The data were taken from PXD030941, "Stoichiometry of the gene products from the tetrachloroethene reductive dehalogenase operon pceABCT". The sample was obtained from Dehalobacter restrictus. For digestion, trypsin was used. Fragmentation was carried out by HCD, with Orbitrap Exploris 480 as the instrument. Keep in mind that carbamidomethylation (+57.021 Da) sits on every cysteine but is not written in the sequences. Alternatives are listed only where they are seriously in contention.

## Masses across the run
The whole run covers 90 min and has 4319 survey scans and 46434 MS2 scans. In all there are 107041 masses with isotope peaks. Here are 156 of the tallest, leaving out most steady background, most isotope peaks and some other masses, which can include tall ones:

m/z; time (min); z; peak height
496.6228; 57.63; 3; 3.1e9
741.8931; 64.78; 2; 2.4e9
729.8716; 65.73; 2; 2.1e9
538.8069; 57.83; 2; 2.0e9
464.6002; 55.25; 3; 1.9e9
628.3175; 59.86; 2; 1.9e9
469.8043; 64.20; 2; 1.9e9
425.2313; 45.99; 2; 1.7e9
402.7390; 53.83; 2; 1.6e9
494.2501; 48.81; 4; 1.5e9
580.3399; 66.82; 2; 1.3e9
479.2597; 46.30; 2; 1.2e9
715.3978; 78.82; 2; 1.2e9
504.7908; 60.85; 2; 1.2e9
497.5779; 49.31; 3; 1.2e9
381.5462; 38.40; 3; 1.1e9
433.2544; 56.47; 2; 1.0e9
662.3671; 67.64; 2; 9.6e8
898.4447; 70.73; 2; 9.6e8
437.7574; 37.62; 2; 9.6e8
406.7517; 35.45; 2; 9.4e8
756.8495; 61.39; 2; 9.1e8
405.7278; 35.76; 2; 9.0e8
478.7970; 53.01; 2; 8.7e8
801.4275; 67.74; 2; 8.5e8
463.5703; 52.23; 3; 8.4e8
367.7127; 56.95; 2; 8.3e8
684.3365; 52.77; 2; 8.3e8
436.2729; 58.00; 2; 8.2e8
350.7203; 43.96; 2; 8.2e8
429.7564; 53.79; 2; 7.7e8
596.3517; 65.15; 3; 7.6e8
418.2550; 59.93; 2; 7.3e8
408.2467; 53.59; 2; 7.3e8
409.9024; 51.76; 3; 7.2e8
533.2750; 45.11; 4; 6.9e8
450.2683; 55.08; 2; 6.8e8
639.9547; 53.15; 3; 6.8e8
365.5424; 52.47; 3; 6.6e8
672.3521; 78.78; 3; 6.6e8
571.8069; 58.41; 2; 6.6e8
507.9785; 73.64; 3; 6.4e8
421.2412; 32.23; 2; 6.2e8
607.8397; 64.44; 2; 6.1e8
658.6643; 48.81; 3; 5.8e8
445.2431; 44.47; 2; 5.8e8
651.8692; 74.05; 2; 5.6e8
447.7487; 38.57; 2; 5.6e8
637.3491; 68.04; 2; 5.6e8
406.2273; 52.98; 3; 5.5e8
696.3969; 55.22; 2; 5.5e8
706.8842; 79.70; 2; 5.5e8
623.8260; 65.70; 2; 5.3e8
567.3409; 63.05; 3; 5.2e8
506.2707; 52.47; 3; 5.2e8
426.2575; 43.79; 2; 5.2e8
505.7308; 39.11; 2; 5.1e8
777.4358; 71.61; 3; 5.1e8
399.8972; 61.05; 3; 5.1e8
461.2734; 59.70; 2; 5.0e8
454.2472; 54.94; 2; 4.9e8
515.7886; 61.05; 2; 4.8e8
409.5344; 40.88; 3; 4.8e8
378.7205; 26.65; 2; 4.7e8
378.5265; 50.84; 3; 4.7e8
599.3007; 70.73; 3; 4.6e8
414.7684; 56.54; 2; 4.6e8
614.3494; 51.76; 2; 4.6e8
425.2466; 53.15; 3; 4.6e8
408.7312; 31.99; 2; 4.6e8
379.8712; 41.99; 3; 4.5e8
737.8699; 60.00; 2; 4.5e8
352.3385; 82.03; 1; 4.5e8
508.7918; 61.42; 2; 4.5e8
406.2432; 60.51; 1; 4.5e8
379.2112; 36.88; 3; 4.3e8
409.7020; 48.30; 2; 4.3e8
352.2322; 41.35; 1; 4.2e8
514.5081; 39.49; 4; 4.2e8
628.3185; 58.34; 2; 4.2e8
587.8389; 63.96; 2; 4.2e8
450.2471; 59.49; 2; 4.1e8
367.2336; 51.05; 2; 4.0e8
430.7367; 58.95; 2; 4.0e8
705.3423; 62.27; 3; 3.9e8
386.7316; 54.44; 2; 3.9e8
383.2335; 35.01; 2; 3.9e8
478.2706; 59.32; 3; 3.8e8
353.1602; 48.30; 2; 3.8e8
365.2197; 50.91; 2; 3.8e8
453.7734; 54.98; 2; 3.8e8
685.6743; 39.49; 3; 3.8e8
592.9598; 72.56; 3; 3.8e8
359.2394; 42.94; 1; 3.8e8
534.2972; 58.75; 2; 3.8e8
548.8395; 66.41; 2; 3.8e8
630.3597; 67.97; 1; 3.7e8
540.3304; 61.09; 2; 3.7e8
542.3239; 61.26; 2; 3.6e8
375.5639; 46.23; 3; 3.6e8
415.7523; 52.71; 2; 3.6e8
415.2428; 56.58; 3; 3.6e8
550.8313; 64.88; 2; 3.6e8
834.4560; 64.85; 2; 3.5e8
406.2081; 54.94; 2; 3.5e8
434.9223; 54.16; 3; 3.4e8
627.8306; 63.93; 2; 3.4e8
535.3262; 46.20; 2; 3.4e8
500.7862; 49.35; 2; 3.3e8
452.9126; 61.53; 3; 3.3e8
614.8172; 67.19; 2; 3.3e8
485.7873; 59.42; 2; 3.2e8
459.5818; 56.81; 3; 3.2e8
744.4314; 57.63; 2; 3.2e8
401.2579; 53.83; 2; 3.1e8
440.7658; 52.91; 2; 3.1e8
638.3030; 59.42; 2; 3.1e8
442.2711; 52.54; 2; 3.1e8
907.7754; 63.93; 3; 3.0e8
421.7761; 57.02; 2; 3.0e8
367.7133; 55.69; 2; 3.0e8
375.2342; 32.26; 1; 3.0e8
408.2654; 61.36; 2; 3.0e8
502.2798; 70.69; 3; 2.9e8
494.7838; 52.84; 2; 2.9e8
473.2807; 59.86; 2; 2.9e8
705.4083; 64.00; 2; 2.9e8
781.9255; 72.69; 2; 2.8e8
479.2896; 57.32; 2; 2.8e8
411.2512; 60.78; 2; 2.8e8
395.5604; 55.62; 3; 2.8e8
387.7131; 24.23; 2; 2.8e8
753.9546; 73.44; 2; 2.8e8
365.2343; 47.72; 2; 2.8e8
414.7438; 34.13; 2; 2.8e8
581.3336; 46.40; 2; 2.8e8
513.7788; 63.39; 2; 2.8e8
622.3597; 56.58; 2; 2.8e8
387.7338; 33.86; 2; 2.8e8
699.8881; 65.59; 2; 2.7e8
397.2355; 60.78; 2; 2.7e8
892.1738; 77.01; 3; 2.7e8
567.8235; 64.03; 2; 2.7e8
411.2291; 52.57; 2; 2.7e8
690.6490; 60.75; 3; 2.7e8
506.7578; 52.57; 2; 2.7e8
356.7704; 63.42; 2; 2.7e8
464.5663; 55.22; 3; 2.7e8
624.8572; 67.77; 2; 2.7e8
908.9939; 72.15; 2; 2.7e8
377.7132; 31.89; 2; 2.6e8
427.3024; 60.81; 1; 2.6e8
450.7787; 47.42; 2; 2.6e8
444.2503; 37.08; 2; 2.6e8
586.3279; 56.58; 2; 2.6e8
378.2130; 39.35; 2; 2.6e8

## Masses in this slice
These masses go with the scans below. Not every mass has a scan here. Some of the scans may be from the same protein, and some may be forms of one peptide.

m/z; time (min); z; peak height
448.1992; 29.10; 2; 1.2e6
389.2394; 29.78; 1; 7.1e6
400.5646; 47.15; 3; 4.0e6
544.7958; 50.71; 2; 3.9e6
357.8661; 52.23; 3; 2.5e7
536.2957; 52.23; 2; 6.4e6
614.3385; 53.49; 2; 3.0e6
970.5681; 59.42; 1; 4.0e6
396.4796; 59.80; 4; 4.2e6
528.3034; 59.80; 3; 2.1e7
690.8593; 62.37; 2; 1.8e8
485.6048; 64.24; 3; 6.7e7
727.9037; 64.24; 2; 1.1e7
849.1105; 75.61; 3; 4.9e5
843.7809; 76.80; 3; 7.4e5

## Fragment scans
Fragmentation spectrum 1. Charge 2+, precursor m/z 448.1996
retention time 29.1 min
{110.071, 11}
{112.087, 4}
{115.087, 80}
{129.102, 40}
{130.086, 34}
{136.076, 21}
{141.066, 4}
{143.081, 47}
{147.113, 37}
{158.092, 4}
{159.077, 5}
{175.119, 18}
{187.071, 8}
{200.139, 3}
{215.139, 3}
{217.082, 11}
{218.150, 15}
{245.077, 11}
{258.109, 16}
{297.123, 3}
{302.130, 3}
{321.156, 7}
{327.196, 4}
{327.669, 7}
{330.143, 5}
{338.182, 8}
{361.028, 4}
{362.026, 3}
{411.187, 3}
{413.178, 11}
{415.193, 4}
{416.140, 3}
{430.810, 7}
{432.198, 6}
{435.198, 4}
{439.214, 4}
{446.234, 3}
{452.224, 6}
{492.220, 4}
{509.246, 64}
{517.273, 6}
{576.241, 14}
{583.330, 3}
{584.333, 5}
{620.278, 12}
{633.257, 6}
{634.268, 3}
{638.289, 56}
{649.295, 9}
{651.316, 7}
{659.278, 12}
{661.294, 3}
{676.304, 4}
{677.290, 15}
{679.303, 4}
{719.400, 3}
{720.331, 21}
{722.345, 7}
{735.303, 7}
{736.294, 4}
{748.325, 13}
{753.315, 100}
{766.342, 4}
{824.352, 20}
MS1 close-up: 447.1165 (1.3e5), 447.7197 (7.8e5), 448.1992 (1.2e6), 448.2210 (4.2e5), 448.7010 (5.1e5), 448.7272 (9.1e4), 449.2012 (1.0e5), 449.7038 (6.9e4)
Proposed peptide: AADEGNYR (0.99)
From: Acetate kinase (ackA, A0A857DHN5)
Ions assigned: y1 175.119, y2 338.182, y3 452.224, y4 509.246, y5 638.289, y6 753.315, y7 824.352, b2 143.081, b3 258.109, y1-17 158.092, y2-17 321.156, y3-17 435.198, y4-17 492.220, y5-18 620.278, y6-18 735.303, y6-17 736.294, a2 115.087, AD-28 internal 159.077, AD internal 187.071, DE-28 internal 217.082, DE internal 245.077, DEGN internal 416.140, immonium R-17 112.087, immonium Y 136.076

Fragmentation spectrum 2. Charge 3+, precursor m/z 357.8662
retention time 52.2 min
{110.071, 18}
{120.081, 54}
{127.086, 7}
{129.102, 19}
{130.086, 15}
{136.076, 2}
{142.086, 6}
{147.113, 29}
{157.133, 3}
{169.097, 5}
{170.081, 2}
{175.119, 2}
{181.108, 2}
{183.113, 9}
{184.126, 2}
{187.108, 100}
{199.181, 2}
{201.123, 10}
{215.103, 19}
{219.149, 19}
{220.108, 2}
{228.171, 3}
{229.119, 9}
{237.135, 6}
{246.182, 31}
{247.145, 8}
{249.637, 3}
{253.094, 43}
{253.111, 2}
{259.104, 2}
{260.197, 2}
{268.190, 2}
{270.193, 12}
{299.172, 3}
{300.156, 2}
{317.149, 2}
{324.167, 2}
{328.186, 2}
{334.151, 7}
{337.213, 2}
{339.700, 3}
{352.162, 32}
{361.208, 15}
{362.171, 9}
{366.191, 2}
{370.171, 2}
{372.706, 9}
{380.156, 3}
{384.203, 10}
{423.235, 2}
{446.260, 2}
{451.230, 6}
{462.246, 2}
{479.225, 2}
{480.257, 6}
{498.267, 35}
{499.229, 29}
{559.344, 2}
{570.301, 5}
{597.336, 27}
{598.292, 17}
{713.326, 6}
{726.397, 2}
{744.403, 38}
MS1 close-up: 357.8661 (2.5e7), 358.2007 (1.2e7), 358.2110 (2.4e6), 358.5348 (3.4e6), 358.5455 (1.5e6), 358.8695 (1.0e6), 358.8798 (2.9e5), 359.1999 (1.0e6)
Proposed peptide: LDVFVHDVK (0.99)
From: Acetate kinase (ackA, A0A857DHN5)
Ions assigned: y1 147.113, y2 246.182, y3 361.208, y3^2 181.108, y4 498.267, y4^2 249.637, y5 597.336, y5^2 299.172, y6 744.403, y6^2 372.706, b2 229.119, b3 328.186, y1-18 129.102, y1-17 130.086, y2-18 228.171, y4-18 480.257, y6-18 726.397, a2 201.123, DV-28 internal 187.108, DV internal 215.103, VF-28 internal 219.149, VH internal 237.135, VF internal 247.145, HD internal 253.094, VHD internal 352.162, DVF internal 362.171, FVH internal 384.203, VHDV internal 451.230, FVHD internal 499.229, immonium H 110.071, immonium F 120.081

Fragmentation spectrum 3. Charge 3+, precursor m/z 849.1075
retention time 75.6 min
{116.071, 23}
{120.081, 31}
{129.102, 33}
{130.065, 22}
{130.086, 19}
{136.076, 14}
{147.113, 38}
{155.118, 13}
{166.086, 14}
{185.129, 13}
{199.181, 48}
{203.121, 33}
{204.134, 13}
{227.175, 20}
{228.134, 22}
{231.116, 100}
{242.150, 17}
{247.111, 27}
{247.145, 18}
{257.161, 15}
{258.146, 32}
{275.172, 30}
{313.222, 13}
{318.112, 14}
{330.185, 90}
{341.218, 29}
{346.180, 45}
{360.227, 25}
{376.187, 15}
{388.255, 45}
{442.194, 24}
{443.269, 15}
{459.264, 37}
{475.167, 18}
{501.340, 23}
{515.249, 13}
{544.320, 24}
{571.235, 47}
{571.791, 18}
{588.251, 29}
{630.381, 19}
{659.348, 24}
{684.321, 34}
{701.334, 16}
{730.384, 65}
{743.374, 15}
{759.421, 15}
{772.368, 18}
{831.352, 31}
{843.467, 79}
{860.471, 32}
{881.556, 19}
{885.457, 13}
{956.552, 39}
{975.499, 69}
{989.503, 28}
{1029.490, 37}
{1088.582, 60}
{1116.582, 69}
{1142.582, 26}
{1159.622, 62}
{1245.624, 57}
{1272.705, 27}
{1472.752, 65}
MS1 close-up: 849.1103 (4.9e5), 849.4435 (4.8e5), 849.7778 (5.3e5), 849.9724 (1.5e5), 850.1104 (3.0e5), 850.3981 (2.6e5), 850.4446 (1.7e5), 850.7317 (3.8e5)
Proposed peptide: VM[+15.9949]VIPTNEELMIALDTEEIIQK (0.99)
From: Acetate kinase (ackA, A0A857DHN5)
Ions assigned: y1 147.113, y2 275.172, y3 388.255, y4 501.340, y5 630.381, y6 759.421, y7 860.471, y8 975.499, y9 1088.582, y10 1159.622, y11 1272.705, b2 247.111, b3 346.180, b4 459.264, b9 1029.490, b10 1142.582, y1-18 129.102, y1-17 130.086, y2-18 257.161, y2-17 258.146, PTNE internal 442.194, DTEE internal 475.167, PTNEE internal 571.235, PTNEEL internal 684.321

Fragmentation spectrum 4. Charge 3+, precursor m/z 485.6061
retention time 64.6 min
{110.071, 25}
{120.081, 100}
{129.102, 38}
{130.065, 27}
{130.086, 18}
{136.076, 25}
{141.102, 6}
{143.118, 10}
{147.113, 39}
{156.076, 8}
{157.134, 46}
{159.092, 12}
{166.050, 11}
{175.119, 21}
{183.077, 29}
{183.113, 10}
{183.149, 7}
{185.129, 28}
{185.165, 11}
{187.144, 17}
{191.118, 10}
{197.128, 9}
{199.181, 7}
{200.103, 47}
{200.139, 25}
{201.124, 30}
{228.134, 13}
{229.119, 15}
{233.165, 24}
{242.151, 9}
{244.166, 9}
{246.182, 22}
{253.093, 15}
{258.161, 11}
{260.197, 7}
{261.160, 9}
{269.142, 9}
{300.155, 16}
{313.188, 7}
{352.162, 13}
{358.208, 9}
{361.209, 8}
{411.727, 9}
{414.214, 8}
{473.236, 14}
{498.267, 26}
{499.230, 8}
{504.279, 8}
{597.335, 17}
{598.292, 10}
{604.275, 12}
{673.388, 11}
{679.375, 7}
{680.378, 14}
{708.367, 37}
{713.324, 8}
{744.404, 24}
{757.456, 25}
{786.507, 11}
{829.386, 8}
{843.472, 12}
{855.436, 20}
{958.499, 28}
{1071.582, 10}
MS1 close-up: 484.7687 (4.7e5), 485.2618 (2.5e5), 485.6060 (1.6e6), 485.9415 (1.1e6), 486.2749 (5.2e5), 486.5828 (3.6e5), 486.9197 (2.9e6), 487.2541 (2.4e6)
Compared with scan 2, this peptide measures about 383.22 Da heavier. Shared peaks include scan 2's y1, y2, y3, y4, y5 and y6.
Proposed peptide: AQLALDVFVHDVK (0.99)
From: Acetate kinase (ackA, A0A857DHN5)
Ions assigned: y1 147.113, y2 246.182, y3 361.209, y4 498.267, y5 597.335, y6 744.404, y7 843.472, y8 958.499, y9 1071.582, b2 200.103, b3 313.188, y1-18 129.102, y1-17 130.086, b2-17 183.077, ALD internal 300.155, VHD internal 352.162, FVHD internal 499.230, immonium H 110.071, immonium F 120.081

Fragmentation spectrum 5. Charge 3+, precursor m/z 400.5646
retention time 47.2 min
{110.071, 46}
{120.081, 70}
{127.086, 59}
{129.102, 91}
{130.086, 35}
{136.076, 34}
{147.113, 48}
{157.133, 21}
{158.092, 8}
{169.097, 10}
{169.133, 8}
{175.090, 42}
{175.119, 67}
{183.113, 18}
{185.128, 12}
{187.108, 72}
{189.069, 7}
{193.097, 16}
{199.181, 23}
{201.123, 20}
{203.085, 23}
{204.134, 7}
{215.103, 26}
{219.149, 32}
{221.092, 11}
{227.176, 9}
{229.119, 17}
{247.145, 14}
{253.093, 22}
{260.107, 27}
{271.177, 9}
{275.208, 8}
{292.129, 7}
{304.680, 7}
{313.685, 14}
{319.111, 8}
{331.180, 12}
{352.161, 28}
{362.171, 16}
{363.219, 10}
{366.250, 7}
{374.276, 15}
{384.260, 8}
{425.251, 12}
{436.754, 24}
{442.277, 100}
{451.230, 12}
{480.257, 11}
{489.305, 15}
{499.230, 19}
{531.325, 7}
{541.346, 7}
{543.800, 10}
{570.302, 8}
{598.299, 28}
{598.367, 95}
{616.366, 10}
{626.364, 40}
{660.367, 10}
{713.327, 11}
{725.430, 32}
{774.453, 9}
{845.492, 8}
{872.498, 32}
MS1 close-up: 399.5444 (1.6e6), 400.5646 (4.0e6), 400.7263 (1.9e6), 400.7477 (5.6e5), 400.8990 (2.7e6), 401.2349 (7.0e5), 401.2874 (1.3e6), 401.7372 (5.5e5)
Relative to scan 2, this peptide measures about 128.10 Da heavier. Shared peaks include that scan's b2 and y1. Moved by the same mass, divided by the ion's charge: that scan's y2 to 374.276 (y3 here), y3 to 489.305 (y4 here), y4 to 626.364 (y5 here), y4^2 to 313.685 (y5^2 here), y5 to 725.430 (y6 here).
Proposed peptide: LDVFVHDVKK (0.99)
From: Acetate kinase (ackA, A0A857DHN5)
Ions assigned: y1 147.113, y2 275.208, y3 374.276, y4 489.305, y5 626.364, y5^2 313.685, y6 725.430, y6^2 363.219, y7 872.498, y7^2 436.754, y9^2 543.800, b2 229.119, y1-18 129.102, y1-17 130.086, y5-18^2 304.680, a2 201.123, VHD internal 352.161, DVF internal 362.171, VHDV internal 451.230, HDVK internal 480.257, FVHD internal 499.230, immonium H 110.071, immonium F 120.081

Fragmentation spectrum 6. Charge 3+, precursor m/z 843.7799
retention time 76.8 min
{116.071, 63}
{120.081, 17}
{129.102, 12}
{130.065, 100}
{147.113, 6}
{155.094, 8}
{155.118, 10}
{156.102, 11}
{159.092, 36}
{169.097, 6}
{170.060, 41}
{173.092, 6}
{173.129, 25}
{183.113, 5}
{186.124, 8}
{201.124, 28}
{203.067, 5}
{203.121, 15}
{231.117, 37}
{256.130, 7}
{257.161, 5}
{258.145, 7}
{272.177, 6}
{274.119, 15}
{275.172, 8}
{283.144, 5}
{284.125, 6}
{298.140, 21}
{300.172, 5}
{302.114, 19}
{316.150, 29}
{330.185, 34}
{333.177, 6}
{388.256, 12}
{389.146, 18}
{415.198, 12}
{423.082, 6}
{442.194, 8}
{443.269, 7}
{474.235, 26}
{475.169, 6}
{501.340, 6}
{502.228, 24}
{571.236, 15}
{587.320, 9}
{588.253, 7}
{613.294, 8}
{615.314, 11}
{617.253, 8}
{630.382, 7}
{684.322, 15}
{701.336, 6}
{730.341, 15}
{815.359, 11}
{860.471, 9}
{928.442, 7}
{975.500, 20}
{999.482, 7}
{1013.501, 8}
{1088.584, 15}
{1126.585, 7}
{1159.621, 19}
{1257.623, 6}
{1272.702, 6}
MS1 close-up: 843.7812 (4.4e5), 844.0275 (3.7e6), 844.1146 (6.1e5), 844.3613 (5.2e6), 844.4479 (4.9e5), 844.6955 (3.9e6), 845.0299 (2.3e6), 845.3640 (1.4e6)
Compared with scan 3, the neutral mass is about 15.98 Da lighter. Recurring here: that scan's y3, y4, y5, y7, y8, y9, y10 and y11. Moved by the same mass: that scan's b4 to 443.269, b9 to 1013.501, b10 to 1126.585.
Proposed peptide: VMVIPTNEELMIALDTEEIIQK (0.99)
From: Acetate kinase (ackA, A0A857DHN5)
Ions assigned: y1 147.113, y2 275.172, y3 388.256, y4 501.340, y5 630.382, y7 860.471, y8 975.500, y9 1088.584, y10 1159.621, y11 1272.702, b2 231.117, b3 330.185, b4 443.269, b9 1013.501, b10 1126.585, b11 1257.623, y1-18 129.102, y2-18 257.161, y2-17 258.145, a2 203.121, PTNE internal 442.194, DTEE internal 475.169, PTNEE internal 571.236, PTNEEL internal 684.322

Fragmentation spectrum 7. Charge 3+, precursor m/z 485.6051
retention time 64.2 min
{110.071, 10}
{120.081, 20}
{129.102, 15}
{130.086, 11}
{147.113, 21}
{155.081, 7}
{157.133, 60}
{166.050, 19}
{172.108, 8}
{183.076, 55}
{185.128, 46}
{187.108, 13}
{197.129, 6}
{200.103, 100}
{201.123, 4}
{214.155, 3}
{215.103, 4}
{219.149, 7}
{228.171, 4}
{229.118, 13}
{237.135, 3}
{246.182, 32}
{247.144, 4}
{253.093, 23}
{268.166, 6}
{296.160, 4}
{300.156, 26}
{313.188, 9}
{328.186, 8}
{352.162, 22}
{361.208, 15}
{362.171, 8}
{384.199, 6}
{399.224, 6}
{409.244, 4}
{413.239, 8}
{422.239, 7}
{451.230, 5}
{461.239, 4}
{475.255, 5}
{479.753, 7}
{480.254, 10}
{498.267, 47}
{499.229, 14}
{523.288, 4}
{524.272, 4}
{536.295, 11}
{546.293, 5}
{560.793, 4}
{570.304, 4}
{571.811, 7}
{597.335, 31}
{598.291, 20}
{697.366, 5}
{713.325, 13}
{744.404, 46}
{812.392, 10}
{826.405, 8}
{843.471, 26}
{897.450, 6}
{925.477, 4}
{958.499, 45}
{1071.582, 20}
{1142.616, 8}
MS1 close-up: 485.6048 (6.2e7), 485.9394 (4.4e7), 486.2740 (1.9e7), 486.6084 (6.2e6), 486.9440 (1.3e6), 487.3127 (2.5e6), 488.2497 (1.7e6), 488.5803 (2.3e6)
The same precursor as scan 4 and at about the same time. Shared peaks include that scan's y2, y3, y4, y5, y6, y7, y8 and y9.
Proposed peptide: AQLALDVFVHDVK (0.99)
From: Acetate kinase (ackA, A0A857DHN5)
Ions assigned: y1 147.113, y2 246.182, y3 361.208, y4 498.267, y5 597.335, y6 744.404, y7 843.471, y7^2 422.239, y8 958.499, y8^2 479.753, y9 1071.582, y9^2 536.295, y10 1142.616, y10^2 571.811, b2 200.103, b3 313.188, y1-18 129.102, y1-17 130.086, y2-18 228.171, y4-18 480.254, y7-18^2 413.239, b2-17 183.076, b3-17 296.160, a2 172.108, LA-28 internal 157.133, LA internal 185.128, DV-28 internal 187.108, LD-28 internal 201.123, DV internal 215.103, VF-28 internal 219.149, LD internal 229.118, VH internal 237.135, VF internal 247.144, HD internal 253.093, ALD internal 300.156, LDV internal 328.186, VHD internal 352.162, DVF internal 362.171, ALDV internal 399.224, VHDV internal 451.230, DVFV internal 461.239, LDVF internal 475.255, FVHD internal 499.229, immonium H 110.071, immonium F 120.081

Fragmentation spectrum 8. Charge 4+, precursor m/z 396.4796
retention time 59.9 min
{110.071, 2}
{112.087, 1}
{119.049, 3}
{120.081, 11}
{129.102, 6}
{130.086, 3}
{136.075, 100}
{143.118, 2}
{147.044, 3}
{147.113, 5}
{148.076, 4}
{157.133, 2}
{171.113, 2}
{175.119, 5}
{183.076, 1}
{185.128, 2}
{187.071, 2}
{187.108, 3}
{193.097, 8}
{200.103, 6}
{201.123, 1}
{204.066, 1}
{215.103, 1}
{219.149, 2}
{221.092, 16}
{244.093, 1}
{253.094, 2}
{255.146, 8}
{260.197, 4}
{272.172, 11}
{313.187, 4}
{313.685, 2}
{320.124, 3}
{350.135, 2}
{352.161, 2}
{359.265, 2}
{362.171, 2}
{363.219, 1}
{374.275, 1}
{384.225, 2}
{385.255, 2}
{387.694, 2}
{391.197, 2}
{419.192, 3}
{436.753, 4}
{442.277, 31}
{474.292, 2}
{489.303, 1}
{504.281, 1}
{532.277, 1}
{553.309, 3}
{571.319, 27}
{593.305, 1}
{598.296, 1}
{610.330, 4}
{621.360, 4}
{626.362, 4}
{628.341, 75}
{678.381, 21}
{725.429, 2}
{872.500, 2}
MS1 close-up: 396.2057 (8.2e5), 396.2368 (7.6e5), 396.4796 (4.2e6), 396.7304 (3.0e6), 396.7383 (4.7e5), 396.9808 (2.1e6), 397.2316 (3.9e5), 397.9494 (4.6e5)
Relative to scan 4, this peptide measures about 128.09 Da heavier. The peaks in common include that scan's b2, b3 and y1. Moved by the same mass: that scan's y2 to 374.275 (y3 here), y3 to 489.303 (y4 here), y4 to 626.362 (y5 here), y5 to 725.429 (y6 here), y6 to 872.500 (y7 here).
Proposed peptide: AQLALDVFVHDVKK (0.90)
From: Acetate kinase (ackA, A0A857DHN5)
Ions assigned: y1 147.113, y3 374.275, y4 489.303, y5 626.362, y5^2 313.685, y6 725.429, y6^2 363.219, y7 872.500, y7^2 436.753, b2 200.103, b3 313.187, b4 384.225, y1-18 129.102, y1-17 130.086, b2-17 183.076, immonium H 110.071, immonium F 120.081

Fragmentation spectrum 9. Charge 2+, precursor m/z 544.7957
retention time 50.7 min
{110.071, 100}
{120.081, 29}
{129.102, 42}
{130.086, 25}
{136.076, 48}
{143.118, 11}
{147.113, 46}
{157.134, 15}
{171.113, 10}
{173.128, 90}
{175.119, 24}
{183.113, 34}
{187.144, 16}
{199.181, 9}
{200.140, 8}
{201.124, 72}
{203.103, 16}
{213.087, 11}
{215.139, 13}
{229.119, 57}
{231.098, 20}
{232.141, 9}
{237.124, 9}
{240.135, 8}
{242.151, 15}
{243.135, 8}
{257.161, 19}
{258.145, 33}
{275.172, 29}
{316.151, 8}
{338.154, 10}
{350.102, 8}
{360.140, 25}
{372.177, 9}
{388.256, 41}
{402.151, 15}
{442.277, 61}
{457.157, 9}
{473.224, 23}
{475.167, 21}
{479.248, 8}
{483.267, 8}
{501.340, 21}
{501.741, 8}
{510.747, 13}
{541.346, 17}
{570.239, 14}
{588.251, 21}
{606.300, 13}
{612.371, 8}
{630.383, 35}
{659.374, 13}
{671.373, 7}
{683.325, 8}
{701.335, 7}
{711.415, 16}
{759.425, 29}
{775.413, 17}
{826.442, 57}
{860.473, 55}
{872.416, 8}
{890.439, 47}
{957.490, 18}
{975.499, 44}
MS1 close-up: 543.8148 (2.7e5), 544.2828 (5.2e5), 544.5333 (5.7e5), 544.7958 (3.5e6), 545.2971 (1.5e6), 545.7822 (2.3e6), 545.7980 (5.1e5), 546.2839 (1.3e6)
Compared with scan 6, this peptide measures about 1440.74 Da lighter. The peaks in common include scan 6's y1, y2, y3, y4, y5, y7 and y8.
Proposed peptide: LDTEEIIQK (0.99)
From: Acetate kinase (ackA, A0A857DHN5)
Ions assigned: y1 147.113, y2 275.172, y3 388.256, y4 501.340, y5 630.383, y6 759.425, y7 860.473, y8 975.499, b2 229.119, b5 588.251, b6 701.335, y1-18 129.102, y1-17 130.086, y2-18 257.161, y2-17 258.145, y5-18 612.371, y8-18 957.490, y8-18^2 479.248, b5-18 570.239, b6-18 683.325, a2 201.124, TEE internal 360.140, EEI internal 372.177, TEEI internal 473.224, DTEE internal 475.167

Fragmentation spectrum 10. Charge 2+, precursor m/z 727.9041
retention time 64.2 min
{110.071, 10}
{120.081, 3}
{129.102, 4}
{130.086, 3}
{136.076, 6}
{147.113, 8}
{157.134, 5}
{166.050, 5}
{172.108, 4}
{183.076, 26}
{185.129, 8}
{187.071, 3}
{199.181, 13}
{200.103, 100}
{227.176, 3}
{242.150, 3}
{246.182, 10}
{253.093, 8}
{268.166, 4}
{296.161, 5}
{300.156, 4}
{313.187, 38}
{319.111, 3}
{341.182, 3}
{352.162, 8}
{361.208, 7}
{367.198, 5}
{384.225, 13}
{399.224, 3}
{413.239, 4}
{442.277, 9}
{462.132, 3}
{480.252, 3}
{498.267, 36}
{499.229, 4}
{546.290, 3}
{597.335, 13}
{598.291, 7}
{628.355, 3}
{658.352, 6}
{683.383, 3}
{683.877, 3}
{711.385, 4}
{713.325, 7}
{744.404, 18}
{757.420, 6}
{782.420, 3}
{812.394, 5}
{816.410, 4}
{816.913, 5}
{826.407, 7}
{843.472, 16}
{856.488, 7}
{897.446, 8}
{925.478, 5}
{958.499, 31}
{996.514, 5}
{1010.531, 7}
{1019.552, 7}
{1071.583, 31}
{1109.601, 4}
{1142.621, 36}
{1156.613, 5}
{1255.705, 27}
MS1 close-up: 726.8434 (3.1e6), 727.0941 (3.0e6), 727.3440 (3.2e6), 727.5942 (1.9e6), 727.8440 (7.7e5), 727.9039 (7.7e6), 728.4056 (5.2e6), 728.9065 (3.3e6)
The same neutral mass as scan 7, in a different charge state and at about the same time. Recurring here: scan 7's y3, y4, y5, y6, y7, y8, y9 and y10.
Proposed peptide: AQLALDVFVHDVK (0.99)
From: Acetate kinase (ackA, A0A857DHN5)
Ions assigned: y1 147.113, y2 246.182, y3 361.208, y4 498.267, y5 597.335, y6 744.404, y7 843.472, y8 958.499, y9 1071.583, y10 1142.621, y11 1255.705, y11^2 628.355, b2 200.103, b3 313.187, b4 384.225, y1-18 129.102, y1-17 130.086, y4-18 480.252, y7-18^2 413.239, y12-18^2 683.383, y12-17^2 683.877, b2-17 183.076, b3-17 296.161, b4-17 367.198, a2 172.108, LA-28 internal 157.134, LA internal 185.129, QL internal 242.150, HD internal 253.093, ALD internal 300.156, VHD internal 352.162, ALDV internal 399.224, FVHD internal 499.229, immonium H 110.071, immonium F 120.081

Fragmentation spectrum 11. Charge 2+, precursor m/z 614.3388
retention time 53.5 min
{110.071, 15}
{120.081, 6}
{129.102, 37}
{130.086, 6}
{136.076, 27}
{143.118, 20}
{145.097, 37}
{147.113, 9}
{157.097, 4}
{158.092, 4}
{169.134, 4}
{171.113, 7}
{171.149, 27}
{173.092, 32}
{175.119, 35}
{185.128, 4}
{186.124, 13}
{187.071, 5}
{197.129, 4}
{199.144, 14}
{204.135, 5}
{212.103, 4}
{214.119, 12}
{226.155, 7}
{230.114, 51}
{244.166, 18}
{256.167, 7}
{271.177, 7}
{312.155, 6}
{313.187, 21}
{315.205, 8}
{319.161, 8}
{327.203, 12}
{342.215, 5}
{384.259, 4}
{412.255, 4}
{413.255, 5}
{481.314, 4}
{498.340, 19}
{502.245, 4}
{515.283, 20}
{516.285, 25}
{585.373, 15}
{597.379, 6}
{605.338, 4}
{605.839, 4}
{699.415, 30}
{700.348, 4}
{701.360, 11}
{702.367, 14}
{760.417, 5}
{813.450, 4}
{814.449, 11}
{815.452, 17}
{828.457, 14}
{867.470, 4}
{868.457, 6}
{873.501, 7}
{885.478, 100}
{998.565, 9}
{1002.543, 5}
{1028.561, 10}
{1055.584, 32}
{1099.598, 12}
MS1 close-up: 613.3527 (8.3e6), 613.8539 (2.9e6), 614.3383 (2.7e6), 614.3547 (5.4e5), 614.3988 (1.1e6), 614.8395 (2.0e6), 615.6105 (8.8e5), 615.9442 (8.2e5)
Proposed peptide: TAGLGENSPLIR (0.99)
From: Acetate kinase (ackA, A0A857DHN5)
Ions assigned: y1 175.119, y4 498.340, y5 585.373, y6 699.415, y7 828.457, y8 885.478, y9 998.565, y10 1055.584, b2 173.092, b3 230.114, y1-17 158.092, y2-17 271.177, y3-17 384.259, y4-17 481.314, y8-18 867.470, y8-17 868.457, b3-18 212.103, a2 145.097, precursor-18^2 605.338, GL-28 internal 143.118, GL internal 171.113, GE internal 187.071, precursor-18^2 13C 605.839

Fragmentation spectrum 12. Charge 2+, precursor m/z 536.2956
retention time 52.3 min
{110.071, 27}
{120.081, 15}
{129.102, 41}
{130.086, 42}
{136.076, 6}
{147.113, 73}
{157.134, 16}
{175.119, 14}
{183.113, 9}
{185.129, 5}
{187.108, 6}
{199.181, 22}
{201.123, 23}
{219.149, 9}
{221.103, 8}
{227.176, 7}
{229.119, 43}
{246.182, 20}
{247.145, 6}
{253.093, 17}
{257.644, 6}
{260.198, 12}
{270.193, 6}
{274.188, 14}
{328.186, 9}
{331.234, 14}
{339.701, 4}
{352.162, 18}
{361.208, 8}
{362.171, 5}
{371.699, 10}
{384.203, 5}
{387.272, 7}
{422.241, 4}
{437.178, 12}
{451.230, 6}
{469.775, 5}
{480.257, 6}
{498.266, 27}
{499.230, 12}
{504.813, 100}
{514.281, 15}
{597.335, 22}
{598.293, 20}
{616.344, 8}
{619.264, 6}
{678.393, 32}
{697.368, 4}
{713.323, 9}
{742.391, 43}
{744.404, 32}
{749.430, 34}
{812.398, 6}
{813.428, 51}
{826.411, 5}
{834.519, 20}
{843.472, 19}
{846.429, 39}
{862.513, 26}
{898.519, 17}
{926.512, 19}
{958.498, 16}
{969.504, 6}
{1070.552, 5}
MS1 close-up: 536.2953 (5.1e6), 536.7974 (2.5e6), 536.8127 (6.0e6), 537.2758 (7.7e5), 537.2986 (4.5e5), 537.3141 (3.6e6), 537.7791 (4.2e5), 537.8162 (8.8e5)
Same neutral mass as scan 2, in a different charge state and at about the same time. The peaks in common include scan 2's b2, b3, y1, y2, y3, y4, y5 and y6.
Proposed peptide: LDVFVHDVK (0.99)
From: Acetate kinase (ackA, A0A857DHN5)
Ions assigned: y1 147.113, y2 246.182, y3 361.208, y4 498.266, y5 597.335, y6 744.404, y7 843.472, y7^2 422.241, y8 958.498, b2 229.119, b3 328.186, b7 826.411, y1-18 129.102, y1-17 130.086, y4-18 480.257, a2 201.123, VHD internal 352.162, DVF internal 362.171, FVH internal 384.203, VHDV internal 451.230, FVHD internal 499.230, immonium H 110.071, immonium F 120.081

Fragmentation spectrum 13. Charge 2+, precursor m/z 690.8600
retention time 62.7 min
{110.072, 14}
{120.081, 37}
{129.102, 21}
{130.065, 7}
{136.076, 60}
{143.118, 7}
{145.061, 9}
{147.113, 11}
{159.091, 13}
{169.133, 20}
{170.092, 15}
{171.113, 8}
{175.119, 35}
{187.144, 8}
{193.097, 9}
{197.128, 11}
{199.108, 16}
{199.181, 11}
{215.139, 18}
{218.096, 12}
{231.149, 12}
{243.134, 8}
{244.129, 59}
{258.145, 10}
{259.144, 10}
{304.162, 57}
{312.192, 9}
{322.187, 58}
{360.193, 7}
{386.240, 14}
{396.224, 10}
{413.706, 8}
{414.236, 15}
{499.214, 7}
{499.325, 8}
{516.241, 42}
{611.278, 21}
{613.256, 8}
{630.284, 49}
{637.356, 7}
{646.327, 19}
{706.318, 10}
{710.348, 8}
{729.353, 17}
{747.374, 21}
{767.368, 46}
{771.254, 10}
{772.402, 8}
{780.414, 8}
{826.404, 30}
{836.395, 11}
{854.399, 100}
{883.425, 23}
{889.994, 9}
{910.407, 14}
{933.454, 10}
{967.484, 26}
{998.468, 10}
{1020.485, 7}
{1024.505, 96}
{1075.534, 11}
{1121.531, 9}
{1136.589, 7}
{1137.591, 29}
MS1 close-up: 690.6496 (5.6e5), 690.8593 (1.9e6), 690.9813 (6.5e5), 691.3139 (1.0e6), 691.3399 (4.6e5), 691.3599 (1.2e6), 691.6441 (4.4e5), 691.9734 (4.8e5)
Proposed peptide: SGVLGLSGVSSDFR (0.99)
From: Acetate kinase (ackA, A0A857DHN5)
Ions assigned: y1 175.119, y2 322.187, y5 611.278, y6 710.348, y7 767.368, y8 854.399, y9 967.484, y10 1024.505, y11 1137.591, b2 145.061, b3 244.129, b5 414.236, y8-18 836.395, b5-18 396.224, a5 386.240, LG-28 internal 143.118, LG internal 171.113, GLS internal 258.145, immonium F 120.081

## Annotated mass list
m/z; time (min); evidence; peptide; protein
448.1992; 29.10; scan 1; AADEGNYR; ackA
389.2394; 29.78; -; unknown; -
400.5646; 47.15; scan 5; LDVFVHDVKK; ackA
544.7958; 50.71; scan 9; LDTEEIIQK; ackA
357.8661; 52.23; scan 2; LDVFVHDVK; ackA
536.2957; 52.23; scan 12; LDVFVHDVK; ackA
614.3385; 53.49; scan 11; TAGLGENSPLIR; ackA
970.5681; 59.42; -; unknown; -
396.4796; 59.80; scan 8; AQLALDVFVHDVKK; ackA
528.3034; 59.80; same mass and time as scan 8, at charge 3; AQLALDVFVHDVKK; ackA
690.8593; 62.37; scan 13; SGVLGLSGVSSDFR; ackA
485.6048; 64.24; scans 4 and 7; AQLALDVFVHDVK; ackA
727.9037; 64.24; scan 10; AQLALDVFVHDVK; ackA
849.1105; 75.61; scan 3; VM[+15.9949]VIPTNEELMIALDTEEIIQK; ackA
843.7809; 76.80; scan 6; VMVIPTNEELMIALDTEEIIQK; ackA

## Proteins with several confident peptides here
- Scans 1, 2, 3, 4, 5, 6, 7, 8, 9, 10, 11, 12 and 13: 9 peptides of Acetate kinase (ackA, A0A857DHN5). These scans cover residues 272-285, 290-311, 329-340 and 378-399 of its 400 residues.